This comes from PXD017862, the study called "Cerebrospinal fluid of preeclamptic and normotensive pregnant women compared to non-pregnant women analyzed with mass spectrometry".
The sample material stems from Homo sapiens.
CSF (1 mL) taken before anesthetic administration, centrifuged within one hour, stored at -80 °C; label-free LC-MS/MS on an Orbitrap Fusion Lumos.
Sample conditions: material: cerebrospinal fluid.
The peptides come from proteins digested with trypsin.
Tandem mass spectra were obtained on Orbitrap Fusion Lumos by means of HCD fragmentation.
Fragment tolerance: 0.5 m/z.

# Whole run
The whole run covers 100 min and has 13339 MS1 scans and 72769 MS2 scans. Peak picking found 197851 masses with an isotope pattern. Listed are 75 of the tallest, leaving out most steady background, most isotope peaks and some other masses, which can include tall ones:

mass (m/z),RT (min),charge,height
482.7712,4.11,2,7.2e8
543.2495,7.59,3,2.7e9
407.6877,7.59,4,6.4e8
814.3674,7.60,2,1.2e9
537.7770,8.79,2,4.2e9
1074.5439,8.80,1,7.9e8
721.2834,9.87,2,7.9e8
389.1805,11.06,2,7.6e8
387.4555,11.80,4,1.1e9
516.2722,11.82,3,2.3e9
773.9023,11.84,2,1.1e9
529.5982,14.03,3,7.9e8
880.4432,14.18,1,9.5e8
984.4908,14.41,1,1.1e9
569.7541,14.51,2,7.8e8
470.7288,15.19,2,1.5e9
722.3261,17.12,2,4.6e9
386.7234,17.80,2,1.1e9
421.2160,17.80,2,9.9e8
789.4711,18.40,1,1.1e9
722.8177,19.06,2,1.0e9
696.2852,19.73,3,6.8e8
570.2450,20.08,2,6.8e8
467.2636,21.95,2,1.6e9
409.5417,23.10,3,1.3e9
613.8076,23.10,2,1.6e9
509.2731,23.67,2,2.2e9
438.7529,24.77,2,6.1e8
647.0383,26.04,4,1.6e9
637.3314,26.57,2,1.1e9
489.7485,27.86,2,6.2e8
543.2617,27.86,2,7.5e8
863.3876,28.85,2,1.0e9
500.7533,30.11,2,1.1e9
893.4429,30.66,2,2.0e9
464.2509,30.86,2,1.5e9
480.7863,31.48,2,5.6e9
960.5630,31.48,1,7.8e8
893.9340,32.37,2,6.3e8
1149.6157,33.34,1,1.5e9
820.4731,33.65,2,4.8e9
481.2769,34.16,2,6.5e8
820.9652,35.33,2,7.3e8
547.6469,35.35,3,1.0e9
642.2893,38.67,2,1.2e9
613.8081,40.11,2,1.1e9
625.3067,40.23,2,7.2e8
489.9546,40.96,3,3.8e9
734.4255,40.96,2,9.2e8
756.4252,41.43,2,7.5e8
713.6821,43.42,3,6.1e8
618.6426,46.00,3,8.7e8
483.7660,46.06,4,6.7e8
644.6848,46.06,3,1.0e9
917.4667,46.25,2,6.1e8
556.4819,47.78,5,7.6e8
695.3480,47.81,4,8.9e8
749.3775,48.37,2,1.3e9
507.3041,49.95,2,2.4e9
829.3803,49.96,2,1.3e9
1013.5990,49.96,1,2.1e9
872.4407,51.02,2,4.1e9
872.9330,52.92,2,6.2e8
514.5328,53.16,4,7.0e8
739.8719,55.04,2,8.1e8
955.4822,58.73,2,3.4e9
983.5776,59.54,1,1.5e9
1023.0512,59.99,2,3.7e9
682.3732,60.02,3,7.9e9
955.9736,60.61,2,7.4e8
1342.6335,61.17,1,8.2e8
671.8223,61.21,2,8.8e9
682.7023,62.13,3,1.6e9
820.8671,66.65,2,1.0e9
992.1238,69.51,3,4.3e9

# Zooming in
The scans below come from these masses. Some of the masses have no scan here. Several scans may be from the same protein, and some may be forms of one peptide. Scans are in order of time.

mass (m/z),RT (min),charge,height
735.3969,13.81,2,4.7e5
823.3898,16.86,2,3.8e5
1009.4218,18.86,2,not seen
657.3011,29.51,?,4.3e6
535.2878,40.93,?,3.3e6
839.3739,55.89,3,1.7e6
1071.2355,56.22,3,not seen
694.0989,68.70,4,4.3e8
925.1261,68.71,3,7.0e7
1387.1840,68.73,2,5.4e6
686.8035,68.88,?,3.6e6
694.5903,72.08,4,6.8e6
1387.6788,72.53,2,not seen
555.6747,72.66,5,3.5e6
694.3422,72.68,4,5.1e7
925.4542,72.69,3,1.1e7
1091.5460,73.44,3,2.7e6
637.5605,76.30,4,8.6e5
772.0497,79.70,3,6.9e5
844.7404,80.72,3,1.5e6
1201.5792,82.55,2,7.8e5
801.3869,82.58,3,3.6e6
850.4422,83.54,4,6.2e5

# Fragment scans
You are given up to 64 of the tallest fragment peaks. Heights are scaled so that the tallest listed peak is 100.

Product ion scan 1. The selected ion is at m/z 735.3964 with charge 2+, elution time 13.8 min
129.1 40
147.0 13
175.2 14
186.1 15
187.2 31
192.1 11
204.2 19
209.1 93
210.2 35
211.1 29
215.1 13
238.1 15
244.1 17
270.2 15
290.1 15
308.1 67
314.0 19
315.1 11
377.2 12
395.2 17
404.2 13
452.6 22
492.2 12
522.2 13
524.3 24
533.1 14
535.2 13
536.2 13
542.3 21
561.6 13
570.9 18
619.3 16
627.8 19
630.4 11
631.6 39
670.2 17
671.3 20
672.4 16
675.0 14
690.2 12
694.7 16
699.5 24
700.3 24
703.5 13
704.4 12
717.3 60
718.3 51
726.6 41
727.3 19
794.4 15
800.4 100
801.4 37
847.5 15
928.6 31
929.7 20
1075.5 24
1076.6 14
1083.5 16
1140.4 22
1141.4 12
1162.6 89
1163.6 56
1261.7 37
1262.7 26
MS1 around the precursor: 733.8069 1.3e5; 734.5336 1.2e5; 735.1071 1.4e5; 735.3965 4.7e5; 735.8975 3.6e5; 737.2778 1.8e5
Explained peaks:
y_1 +R	175.2
y_6	703.5
y_7 +P	800.4
y_8 +K	928.6
y_9 +F	1075.5
y_10 +S	1162.6
y_11 +V	1261.7
y_11++	631.6
b_2 +AH	209.1
b_3 +V	308.1
b_4 +S	395.2
b_5 +F	542.3
b_6 +K	670.2
b_3-H2O	290.1
b_4-H2O	377.2
b_5-H2O	524.3
parent-H2O++	726.6
y_7 13C	801.4
y_8 13C	929.7
y_9 13C	1076.6
y_10 13C	1163.6
y_11 13C	1262.7
Top hit: AHVSFKPTVAQQ(deam)R 55%; else AHVSFKPTVAQ(deam)QR 40%
The site of the modification is ambiguous.
Source protein: Inter-alpha-trypsin inhibitor heavy chain H2 (ITIH2, P19823)

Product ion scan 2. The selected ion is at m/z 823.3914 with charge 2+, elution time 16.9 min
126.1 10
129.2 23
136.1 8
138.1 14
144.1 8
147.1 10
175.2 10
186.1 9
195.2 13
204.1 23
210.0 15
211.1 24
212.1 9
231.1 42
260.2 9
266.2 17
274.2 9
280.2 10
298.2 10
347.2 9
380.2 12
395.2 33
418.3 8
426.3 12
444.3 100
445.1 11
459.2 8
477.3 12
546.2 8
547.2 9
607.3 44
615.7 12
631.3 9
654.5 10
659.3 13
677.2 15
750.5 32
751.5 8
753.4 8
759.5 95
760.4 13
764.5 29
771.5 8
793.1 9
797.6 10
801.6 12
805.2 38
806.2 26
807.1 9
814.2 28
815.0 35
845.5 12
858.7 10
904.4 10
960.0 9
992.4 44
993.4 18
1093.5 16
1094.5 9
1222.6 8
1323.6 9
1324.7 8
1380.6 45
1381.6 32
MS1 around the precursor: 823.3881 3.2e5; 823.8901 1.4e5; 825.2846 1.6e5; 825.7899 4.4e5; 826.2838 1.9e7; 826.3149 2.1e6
Explained peaks:
y_1 +R	175.2
y_3 +GY	395.2
y_6 +WGD	753.4
y_9 +PAA	992.4
y_10 +T	1093.5
y_10++	547.2
y_11 +E	1222.6
y_12 +T	1323.6
y_13 +G	1380.6
y_14++ +H	759.5
b_2 +KH	266.2
y_14-H2O++	750.5
parent-H2O++	814.2
immonium Y	136.1
y_9 13C	993.4
y_10 13C	1094.5
y_12 13C	1324.7
y_13 13C	1381.6
Top hit: KHGTETPAAWGDGYR 99%
Source protein: Neuron-specific vesicular protein calcyon (CALY, Q9NYX4)

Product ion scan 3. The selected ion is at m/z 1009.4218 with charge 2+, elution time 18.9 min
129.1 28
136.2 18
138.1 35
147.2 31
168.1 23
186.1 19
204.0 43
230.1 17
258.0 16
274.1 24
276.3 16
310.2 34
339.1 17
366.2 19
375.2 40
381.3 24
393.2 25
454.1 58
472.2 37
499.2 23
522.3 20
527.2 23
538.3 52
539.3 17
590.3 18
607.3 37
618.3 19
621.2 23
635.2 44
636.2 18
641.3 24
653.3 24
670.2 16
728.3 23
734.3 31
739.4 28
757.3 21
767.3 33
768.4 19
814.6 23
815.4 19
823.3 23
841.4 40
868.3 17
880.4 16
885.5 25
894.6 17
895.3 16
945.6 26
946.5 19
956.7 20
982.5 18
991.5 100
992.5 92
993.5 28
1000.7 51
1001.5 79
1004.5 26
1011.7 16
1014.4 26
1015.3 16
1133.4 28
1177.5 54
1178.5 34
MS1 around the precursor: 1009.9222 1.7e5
Explained peaks:
y_1 +K	147.2
y_2 +Y	310.2
y_3 +A	381.3
y_5 +C(cam)E	670.2
y_6 +S	757.3
y_7 +Q	885.5
y_8 +E	1014.4
y_9 +Y	1177.5
y_15++	945.6
b_2 +GA	129.1
b_3 +T	230.1
b_5 +C(cam)H	527.2
b_6 +N	641.3
b_7 +S	728.3
b_8 +I	841.4
b_9 +Y	1004.5
b_10 +E	1133.4
y_5-NH3	653.3
y_7-NH3	868.3
b_8-H2O	823.3
a_5	499.2
parent-H2O++	1000.7
immonium Y	136.2
y_8 13C	1015.3
y_9 13C	1178.5
Top hit: GATC(cam)HNSIYEQSC(cam)EAYK 99%
Source protein: Contactin-associated protein-like 4 (CNTNAP4, Q9C0A0)

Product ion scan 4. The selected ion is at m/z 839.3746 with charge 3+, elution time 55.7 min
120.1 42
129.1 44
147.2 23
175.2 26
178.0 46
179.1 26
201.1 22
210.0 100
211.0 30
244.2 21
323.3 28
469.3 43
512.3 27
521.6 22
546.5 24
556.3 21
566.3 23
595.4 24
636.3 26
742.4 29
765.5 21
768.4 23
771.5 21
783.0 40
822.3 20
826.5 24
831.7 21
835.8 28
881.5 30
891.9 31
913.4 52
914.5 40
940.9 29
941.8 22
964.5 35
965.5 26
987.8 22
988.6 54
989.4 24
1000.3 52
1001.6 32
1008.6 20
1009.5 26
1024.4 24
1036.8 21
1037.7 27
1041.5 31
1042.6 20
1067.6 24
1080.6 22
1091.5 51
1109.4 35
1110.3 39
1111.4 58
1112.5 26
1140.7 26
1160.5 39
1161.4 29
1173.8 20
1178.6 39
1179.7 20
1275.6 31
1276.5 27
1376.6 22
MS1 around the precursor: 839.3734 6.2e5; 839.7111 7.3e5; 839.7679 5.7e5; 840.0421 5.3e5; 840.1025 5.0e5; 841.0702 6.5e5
Explained peaks:
y_1 +R	175.2
y_4 +C(cam)LF	595.4
y_5 +F	742.4
y_7 +GN	913.4
y_8 +S	1000.3
y_9 +C(cam)	1160.5
y_10 +D	1275.6
y_11 +T	1376.6
y_16++	940.9
b_5	636.3
b_10	1140.7
b_6-H2O	765.5
b_9-NH3	1024.4
b_9 or b_18++	1041.5
immonium F	120.1
y_9 13C	1161.4
y_10 13C	1276.5
Top hit: QQ(deam)QHLFGSNVTDC(cam)SGNFC(cam)LFR 50%; else QQQ(deam)HLFGSNVTDC(cam)SGNFC(cam)LFR 35%; else Q(deam)QQHLFGSNVTDC(cam)SGNFC(cam)LFR 10%
The site of the modification is ambiguous.
Source protein: Serotransferrin (TF, P02787)

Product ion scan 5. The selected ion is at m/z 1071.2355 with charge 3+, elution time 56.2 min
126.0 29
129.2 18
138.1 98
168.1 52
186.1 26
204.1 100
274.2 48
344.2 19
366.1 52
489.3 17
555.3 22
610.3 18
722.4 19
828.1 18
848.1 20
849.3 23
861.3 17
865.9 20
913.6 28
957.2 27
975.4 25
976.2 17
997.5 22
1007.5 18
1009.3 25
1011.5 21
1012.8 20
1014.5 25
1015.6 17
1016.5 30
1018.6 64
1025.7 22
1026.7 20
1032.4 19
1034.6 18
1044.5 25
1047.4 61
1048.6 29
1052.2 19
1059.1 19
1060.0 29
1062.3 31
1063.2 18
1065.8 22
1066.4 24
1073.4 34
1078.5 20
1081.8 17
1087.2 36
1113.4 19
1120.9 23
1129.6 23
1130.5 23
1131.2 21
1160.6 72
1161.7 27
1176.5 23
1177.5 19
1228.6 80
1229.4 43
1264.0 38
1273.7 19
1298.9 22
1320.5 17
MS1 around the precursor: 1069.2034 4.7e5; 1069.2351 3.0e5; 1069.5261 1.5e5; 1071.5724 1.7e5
Explained peaks:
y_5	489.3
y_8 +EQD	861.3
y_10 +GQ(deam)	1047.4
y_11 +L	1160.6
y_17++	849.3
y_23++	1228.6
y_24++ +A	1264.0
y_25++ +L	1320.5
y_29+++	1014.5
b_11	1176.5
b_21+++	722.4
b_6-NH3	555.3
a_10	1011.5
y_12 or b_12	1273.7
y_10 13C	1048.6
y_11 13C	1161.7
b_11 13C	1177.5
Top hit: LGTGENLAPWHPIKPGGVLILGQ(deam)EQDTVGGR selected as M+1 45%
Source protein: Neuronal pentraxin-2 (NPTX2, P47972), if the peptide is right

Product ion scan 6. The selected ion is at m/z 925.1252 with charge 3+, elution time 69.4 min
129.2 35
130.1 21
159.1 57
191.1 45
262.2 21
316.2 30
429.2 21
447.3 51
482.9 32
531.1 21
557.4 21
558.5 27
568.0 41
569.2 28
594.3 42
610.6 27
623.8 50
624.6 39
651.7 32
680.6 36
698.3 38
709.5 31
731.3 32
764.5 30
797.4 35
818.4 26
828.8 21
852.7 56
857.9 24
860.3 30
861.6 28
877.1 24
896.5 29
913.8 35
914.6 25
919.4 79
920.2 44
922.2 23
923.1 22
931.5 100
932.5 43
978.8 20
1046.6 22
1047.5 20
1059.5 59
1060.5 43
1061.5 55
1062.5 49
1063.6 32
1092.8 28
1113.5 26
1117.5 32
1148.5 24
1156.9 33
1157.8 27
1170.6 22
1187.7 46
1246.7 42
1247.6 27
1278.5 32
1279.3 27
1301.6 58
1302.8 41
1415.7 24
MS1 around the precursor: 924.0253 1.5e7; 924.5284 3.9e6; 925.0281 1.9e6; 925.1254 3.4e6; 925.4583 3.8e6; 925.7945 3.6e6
Explained peaks:
y_2 +DK	262.2
y_4 +GK	447.3
y_5 +F	594.3
y_6 +H	731.3
y_7 +E	860.3
y_9 +AQ	1059.5
y_10 +Q	1187.7
y_11 +N	1301.6
y_13++ +LL	764.5
y_14++ +E	828.8
y_15++ +W	922.2
y_16++ +I	978.8
y_18++ +DL	1092.8
y_19++ +E	1156.9
y_22++ +GGK	1278.5
y_22+++	852.7
y_23+++ +M	896.5
b_8	818.4
b_9 +I	931.5
b_10 +W	1117.5
b_11 +E	1246.7
b_11++	623.8
b_12++ +L	680.6
b_15++ +LNQ	857.9
y_1-H2O	129.2
y_4-H2O	429.2
y_10-NH3	1170.6
a_2	191.1
parent-H2O+++	919.4
immonium W	159.1
b_9 13C	932.5
y_9 13C	1060.5
b_11 13C	1247.6
y_11 13C	1302.8
Top hit: SMGGKEDLIWELLNQAQEHFGKDK 99%
Source protein: Serotransferrin (TF, P02787)

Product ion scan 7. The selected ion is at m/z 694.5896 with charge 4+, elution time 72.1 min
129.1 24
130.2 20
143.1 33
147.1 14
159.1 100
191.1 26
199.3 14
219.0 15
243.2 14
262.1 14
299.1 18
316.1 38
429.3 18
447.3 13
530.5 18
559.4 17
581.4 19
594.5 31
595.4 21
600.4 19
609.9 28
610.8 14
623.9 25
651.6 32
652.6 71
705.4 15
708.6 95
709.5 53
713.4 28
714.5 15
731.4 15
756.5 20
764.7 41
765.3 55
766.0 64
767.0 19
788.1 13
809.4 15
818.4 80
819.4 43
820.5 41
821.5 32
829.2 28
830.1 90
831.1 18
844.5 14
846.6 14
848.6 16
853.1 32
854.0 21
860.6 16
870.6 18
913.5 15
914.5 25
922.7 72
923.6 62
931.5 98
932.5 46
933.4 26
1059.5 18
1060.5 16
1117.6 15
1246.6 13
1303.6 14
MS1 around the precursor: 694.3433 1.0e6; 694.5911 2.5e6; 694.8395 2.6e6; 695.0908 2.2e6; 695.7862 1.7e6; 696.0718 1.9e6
Against scan 6, this peptide measures about 1.98 Da heavier. Shared peaks include scan 6's b_11++, y_2, y_4, y_5, y_6, y_7, y_15++ and y_22+++.
Explained peaks:
y_1 +K	147.1
y_2 +D	262.1
y_4 +GK	447.3
y_5 +F	594.5
y_6 +H	731.4
y_7 +E	860.6
y_11	1303.6
y_11++	652.6
y_12++ +L	708.6
y_13++ +L	765.3
y_14++ +E	830.1
y_15++ +W	922.7
y_22+++	853.1
b_2 +SM	219.0
b_7	705.4
b_8 +L	818.4
b_9 +I	931.5
b_10 +W	1117.6
b_10++	559.4
b_11 +E	1246.6
b_11++	623.9
y_1-H2O	129.1
y_4-H2O	429.3
y_6-H2O	713.4
y_13-H2O++	756.5
b_9-H2O	913.5
a_2	191.1
immonium W	159.1
y_6-H2O 13C	714.5
b_8 13C	819.4
b_9 13C	932.5
Top hit: SMGGKEDLIWELLNQ(deam)AQ(deam)EHFGKDK 70%; else SMGGKEDLIWELLN(deam)Q(deam)AQEHFGKDK 15%; else SMGGKEDLIWELLN(deam)QAQ(deam)EHFGKDK 10%
The site of the modification is ambiguous.
Source protein: Serotransferrin (TF, P02787)

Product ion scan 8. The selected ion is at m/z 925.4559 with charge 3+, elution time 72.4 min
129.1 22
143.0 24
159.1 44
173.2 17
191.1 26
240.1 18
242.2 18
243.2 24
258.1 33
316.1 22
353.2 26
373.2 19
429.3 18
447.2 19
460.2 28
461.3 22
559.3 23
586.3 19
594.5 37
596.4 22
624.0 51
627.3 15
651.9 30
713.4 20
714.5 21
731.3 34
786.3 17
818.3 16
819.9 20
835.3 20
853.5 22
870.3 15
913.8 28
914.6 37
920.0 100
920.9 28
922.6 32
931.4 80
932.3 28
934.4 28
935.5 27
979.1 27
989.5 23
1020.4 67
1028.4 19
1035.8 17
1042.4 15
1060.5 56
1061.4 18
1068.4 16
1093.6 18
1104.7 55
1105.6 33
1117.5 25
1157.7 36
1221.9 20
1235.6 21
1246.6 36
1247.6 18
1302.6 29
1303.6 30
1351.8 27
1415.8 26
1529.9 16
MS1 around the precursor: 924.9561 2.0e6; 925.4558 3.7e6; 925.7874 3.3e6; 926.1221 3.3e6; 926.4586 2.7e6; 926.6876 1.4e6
Against scan 6, this peptide measures about 0.99 Da heavier. Shared peaks include scan 6's b_10, b_11, b_11++, y_4, y_5, y_6, y_15++ and y_16++.
Explained peaks:
y_4	447.2
y_5 +F	594.5
y_6 +H	731.3
y_8 +Q(deam)E	989.5
y_9 +A	1060.5
y_11 +NQ	1302.6
y_11++	651.9
y_12 +L	1415.8
y_15++ +WEL	922.6
y_16++ +I	979.1
y_17++ +L	1035.8
y_19++ +ED	1157.7
y_20++ +K	1221.9
b_7++	353.2
b_8 +L	818.3
b_9 +I	931.4
b_10 +W	1117.5
b_10++	559.3
b_11 +E	1246.6
b_11++	624.0
y_1-H2O	129.1
y_3-NH3	373.2
y_4-H2O	429.3
y_6-H2O	713.4
y_9-H2O	1042.4
b_3-H2O	258.1
a_2	191.1
immonium W	159.1
b_9 13C	932.3
y_9 13C	1061.4
b_11 13C	1247.6
y_11 13C	1303.6
Top hit: SMGGKEDLIWELLNQAQ(deam)EHFGKDK 95%
Source protein: Serotransferrin (TF, P02787)

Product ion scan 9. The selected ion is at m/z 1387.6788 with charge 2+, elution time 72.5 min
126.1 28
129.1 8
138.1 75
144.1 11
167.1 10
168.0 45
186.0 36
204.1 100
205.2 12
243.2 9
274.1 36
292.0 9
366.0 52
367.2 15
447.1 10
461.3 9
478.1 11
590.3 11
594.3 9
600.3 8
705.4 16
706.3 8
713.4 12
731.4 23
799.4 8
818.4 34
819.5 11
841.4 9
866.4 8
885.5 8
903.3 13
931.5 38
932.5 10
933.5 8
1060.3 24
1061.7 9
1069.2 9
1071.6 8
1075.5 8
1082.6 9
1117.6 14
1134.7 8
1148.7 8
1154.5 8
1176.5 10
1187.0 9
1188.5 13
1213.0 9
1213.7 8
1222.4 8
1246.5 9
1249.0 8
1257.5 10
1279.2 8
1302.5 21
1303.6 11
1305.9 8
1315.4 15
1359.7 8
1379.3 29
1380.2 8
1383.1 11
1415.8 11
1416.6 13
Same neutral mass as scan 8, at another charge and at about the same time. Shared peaks include scan 8's b_9, b_10, b_11, y_4, y_5, y_6, y_11 and y_12.
Explained peaks:
y_4	447.1
y_5 +F	594.3
y_6 +H	731.4
y_10	1188.5
y_11 +N	1302.5
y_12 +L	1415.8
b_5	461.3
b_6 +E	590.3
b_7 +D	705.4
b_8 +L	818.4
b_9 +I	931.5
b_10 +W	1117.6
b_11 +E	1246.5
b_12 +L	1359.7
y_1-H2O	129.1
y_6-H2O	713.4
b_7 13C	706.3
b_8 13C	819.5
b_9 13C	932.5
y_11 13C	1303.6
Top hit: SMGGKEDLIWELLNQAQ(deam)EHFGKDK 85%; else SMGGKEDLIWELLNQ(deam)AQEHFGKDK 10%
The site of the modification is ambiguous.
Source protein: Serotransferrin (TF, P02787)

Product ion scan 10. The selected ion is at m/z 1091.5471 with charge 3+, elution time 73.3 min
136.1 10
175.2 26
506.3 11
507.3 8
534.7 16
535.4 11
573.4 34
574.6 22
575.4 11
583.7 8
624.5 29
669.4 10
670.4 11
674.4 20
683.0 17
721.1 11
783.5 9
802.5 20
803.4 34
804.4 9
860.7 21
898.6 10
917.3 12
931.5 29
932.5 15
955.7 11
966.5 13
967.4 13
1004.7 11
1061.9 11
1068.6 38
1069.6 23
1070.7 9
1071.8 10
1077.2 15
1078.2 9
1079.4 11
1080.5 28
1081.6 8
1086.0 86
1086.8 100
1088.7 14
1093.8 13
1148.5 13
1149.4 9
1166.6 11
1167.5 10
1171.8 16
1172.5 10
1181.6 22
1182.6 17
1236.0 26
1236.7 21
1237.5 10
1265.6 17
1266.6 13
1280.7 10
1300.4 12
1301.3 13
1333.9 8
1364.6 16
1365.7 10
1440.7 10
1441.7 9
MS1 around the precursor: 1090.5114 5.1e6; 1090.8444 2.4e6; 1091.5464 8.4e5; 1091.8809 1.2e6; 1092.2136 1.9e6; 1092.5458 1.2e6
Explained peaks: nothing assigned
Top hit: unidentified

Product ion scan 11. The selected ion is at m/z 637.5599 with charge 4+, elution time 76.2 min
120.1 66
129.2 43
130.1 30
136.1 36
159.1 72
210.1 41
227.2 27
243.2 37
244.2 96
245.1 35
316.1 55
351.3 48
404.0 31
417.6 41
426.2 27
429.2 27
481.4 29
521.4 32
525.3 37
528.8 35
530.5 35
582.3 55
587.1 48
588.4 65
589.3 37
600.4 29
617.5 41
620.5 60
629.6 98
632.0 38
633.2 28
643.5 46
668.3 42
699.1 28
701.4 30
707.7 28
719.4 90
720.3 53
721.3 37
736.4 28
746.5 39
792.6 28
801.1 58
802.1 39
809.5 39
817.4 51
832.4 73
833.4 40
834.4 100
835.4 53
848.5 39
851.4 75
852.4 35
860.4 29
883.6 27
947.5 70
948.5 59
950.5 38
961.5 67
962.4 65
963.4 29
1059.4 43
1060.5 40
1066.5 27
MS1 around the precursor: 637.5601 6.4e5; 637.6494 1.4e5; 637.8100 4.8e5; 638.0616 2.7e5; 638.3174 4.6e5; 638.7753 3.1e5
Explained peaks:
y_3 +FGK	351.3
y_5 +EH	617.5
y_6 +Q(deam)	746.5
y_7 +A	817.4
y_9 +NQ	1059.4
y_11++ +LL	643.5
y_11+++	429.2
y_12++ +E	707.7
y_13++ +W	801.1
b_8	834.4
b_9 +I	947.5
b_11++ +WE	632.0
y_5-NH3	600.4
y_12-H2O++	699.1
immonium F	120.1
immonium W	159.1
b_8 13C	835.4
Top hit: SM(ox)GGKEDLIWELLNQAQ(deam)EHFGK 80%; else SM(ox)GGKEDLIWELLNQ(deam)AQEHFGK 10%
The site of the modification is ambiguous.
Source protein: Serotransferrin (TF, P02787)

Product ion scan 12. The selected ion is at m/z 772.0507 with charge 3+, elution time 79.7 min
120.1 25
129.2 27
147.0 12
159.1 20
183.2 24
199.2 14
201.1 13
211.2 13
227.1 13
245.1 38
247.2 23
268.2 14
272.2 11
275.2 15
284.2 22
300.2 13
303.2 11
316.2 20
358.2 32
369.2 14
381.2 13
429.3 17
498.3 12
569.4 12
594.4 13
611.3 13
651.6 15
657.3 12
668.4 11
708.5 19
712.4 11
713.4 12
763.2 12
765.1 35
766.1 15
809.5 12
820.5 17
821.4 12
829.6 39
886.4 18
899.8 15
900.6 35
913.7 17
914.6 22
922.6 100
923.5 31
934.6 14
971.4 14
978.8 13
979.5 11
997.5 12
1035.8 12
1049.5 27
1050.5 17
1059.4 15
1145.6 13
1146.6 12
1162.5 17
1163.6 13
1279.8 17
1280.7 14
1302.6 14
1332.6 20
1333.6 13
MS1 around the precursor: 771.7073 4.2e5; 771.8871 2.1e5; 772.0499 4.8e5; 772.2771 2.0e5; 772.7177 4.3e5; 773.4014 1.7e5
Against scan 9, this peptide measures about 460.21 Da lighter. The peaks in common include scan 9's y_5 and y_11. Moved by the same mass: that scan's b_7 to 245.1 (b_2 here), b_8 to 358.2 (b_3 here), b_10 to 657.3 (b_5 here).
Explained peaks:
y_1 +K	147.0
y_5	594.4
y_9	1059.4
y_11 +NQ(deam)	1302.6
y_12++ +L	708.5
y_13++ +L	765.1
y_14++ +E	829.6
y_15++ +W	922.6
y_17++ +LI	1035.8
b_2 +ED	245.1
b_3 +L	358.2
b_5 +IW	657.3
b_15++	934.6
y_6-H2O	713.4
y_8-NH3	971.4
b_2-H2O	227.1
immonium F	120.1
immonium W	159.1
Top hit: EDLIWELLNQ(deam)AQEHFGKDK 50%; else EDLIWELLN(deam)QAQEHFGKDK 40%; else EDLIWELLNQAQ(deam)EHFGKDK 5%
The site of the modification is ambiguous.
Source protein: Serotransferrin (TF, P02787)

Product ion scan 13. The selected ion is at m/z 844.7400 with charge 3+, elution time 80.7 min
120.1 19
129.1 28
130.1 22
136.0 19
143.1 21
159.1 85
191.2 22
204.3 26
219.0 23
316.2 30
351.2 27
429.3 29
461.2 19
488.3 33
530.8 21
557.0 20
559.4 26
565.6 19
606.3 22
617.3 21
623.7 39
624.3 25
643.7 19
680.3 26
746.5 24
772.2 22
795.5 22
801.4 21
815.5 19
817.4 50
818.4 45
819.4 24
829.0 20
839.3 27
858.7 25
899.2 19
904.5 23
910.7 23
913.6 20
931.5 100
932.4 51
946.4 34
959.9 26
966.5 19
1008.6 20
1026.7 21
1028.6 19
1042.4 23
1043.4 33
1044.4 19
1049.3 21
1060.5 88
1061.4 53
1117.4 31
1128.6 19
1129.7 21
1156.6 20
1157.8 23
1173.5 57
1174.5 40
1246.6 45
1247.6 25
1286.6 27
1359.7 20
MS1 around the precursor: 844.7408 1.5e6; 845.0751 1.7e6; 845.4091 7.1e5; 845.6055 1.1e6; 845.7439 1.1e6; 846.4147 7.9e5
Compared with scan 9, the neutral mass is about 242.14 Da lighter. Shared peaks include that scan's b_5, b_9, b_11 and b_12. Shifted by that mass: that scan's y_10 to 946.4 (y_8 here), y_11 to 1060.5 (y_9 here), y_12 to 1173.5 (y_10 here).
Explained peaks:
y_2 +GK	204.3
y_3 +F	351.2
y_4 +H	488.3
y_5 +E	617.3
y_6 +Q(deam)	746.5
y_7 +A	817.4
y_8 +Q(deam)	946.4
y_9 +N	1060.5
y_9++	530.8
y_10 +L	1173.5
y_11 +L	1286.6
y_11++	643.7
y_20++	1157.8
y_20+++	772.2
b_2 +SM	219.0
b_5 +GGK	461.2
b_9	931.5
b_10++ +W	559.4
b_11 +E	1246.6
b_11++	623.7
b_12 +L	1359.7
b_12++	680.3
b_15++ +LNQ(deam)	858.7
y_1-H2O	129.1
y_9-H2O	1042.4
a_2	191.2
y_13++ or b_8-NH3	801.4
immonium F	120.1
immonium W	159.1
b_9 13C	932.4
y_9 13C	1061.4
y_10 13C	1174.5
b_11 13C	1247.6
Top hit: SMGGKEDLIWELLNQ(deam)AQ(deam)EHFGK 95%
Source protein: Serotransferrin (TF, P02787)

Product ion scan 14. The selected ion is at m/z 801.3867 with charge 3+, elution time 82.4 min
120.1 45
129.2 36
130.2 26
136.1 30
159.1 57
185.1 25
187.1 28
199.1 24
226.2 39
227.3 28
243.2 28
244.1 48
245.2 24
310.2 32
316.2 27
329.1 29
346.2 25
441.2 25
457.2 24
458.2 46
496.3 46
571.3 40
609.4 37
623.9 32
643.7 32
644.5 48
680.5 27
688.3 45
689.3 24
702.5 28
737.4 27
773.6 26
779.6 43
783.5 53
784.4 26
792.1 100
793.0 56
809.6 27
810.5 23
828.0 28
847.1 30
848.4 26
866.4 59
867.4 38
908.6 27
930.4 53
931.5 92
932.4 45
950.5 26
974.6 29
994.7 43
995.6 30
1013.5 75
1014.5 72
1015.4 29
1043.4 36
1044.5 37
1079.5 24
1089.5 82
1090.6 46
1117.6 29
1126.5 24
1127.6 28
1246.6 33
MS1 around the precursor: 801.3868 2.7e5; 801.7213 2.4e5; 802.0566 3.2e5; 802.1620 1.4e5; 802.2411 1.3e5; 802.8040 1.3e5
Compared with scan 6, this peptide measures about 371.22 Da lighter. The peaks in common include scan 6's b_9, b_10, b_11, b_11++ and b_12++. Moved by the same mass, divided by the ion's charge: that scan's y_9 to 688.3 (y_6 here), y_11 to 930.4 (y_8 here), y_14++ to 643.7 (y_11++ here).
Explained peaks:
y_6	688.3
y_8 +NQ	930.4
y_9 +L	1043.4
y_11++ +EL	643.7
b_9	931.5
b_10 +W	1117.6
b_11 +E	1246.6
b_11++	623.9
b_12++ +L	680.5
immonium F	120.1
immonium W	159.1
y_6 13C	689.3
b_9 13C	932.4
Top hit: SMGGKEDLIWELLNQAQEHFG 90%
Source protein: Serotransferrin (TF, P02787)

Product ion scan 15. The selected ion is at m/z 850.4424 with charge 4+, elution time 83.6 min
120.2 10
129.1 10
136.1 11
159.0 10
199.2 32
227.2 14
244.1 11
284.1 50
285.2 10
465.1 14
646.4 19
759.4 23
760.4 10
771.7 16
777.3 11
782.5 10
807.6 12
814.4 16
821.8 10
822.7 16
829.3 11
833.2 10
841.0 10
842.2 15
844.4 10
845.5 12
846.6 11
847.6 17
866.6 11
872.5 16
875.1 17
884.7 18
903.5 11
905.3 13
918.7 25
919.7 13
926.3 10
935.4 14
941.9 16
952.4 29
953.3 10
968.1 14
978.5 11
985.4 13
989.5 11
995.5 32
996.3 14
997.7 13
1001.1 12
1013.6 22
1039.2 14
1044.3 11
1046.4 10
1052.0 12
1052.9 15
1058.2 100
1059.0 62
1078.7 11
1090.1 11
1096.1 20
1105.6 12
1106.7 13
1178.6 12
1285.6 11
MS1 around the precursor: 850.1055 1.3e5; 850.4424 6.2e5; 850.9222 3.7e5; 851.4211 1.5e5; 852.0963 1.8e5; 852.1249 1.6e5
Explained peaks:
y_2 +PK	244.1
y_8	777.3
y_9 +K	905.3
y_12 +TDG	1178.6
y_25+++	918.7
y_26+++ +T	952.4
y_27+++ +E	995.5
y_28+++ +M	1039.2
y_29+++ +G	1058.2
b_2 +LL	227.2
b_3 +G	284.1
b_15++	884.7
b_17++ +II	997.7
b_26+++	985.4
y_1-H2O	129.1
a_2	199.2
y_15++ or y_8-H2O	759.4
immonium W	159.0
Top hit: LLGMETMAWQEIRHAIILLTDGKSNMGGSPK selected as M+1 90%
Source protein: Complement C2 (C2, P06681)

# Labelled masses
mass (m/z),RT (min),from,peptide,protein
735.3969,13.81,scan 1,AHVSFKPTVAQQ(deam)R (site uncertain),ITIH2
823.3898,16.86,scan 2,KHGTETPAAWGDGYR,CALY
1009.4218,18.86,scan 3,GATC(cam)HNSIYEQSC(cam)EAYK,CNTNAP4
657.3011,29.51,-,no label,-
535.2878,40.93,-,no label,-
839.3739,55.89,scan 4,QQ(deam)QHLFGSNVTDC(cam)SGNFC(cam)LFR (site uncertain),TF
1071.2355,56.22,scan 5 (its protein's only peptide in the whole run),LGTGENLAPWHPIKPGGVLILGQ(deam)EQDTVGGR selected as M+1 (only a guess),"NPTX2, if the peptide is right (rests on one peptide)"
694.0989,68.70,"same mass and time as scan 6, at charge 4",SMGGKEDLIWELLNQAQEHFGKDK,TF
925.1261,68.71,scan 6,SMGGKEDLIWELLNQAQEHFGKDK,TF
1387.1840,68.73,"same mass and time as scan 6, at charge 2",SMGGKEDLIWELLNQAQEHFGKDK,TF
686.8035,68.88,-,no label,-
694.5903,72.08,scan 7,SMGGKEDLIWELLNQ(deam)AQ(deam)EHFGKDK (site uncertain),TF
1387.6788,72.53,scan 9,SMGGKEDLIWELLNQAQ(deam)EHFGKDK (site uncertain),TF
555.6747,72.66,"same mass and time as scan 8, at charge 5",SMGGKEDLIWELLNQAQ(deam)EHFGKDK,TF
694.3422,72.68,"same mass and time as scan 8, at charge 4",SMGGKEDLIWELLNQAQ(deam)EHFGKDK,TF
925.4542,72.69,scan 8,SMGGKEDLIWELLNQAQ(deam)EHFGKDK,TF
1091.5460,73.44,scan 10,no label,-
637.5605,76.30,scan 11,SM(ox)GGKEDLIWELLNQAQ(deam)EHFGK (site uncertain),TF
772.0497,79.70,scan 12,EDLIWELLNQ(deam)AQEHFGKDK (site uncertain),TF
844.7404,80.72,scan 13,SMGGKEDLIWELLNQ(deam)AQ(deam)EHFGK,TF
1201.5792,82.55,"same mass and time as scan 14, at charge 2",SMGGKEDLIWELLNQAQEHFG,TF
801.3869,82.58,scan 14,SMGGKEDLIWELLNQAQEHFG,TF
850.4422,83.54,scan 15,LLGMETMAWQEIRHAIILLTDGKSNMGGSPK selected as M+1,C2

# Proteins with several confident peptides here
- Scans 4, 6, 7, 8, 9, 11, 12, 13 and 14: 5 peptides of Serotransferrin (TF, P02787). These scans cover residues 274-297 and 622-642 of its 698 residues.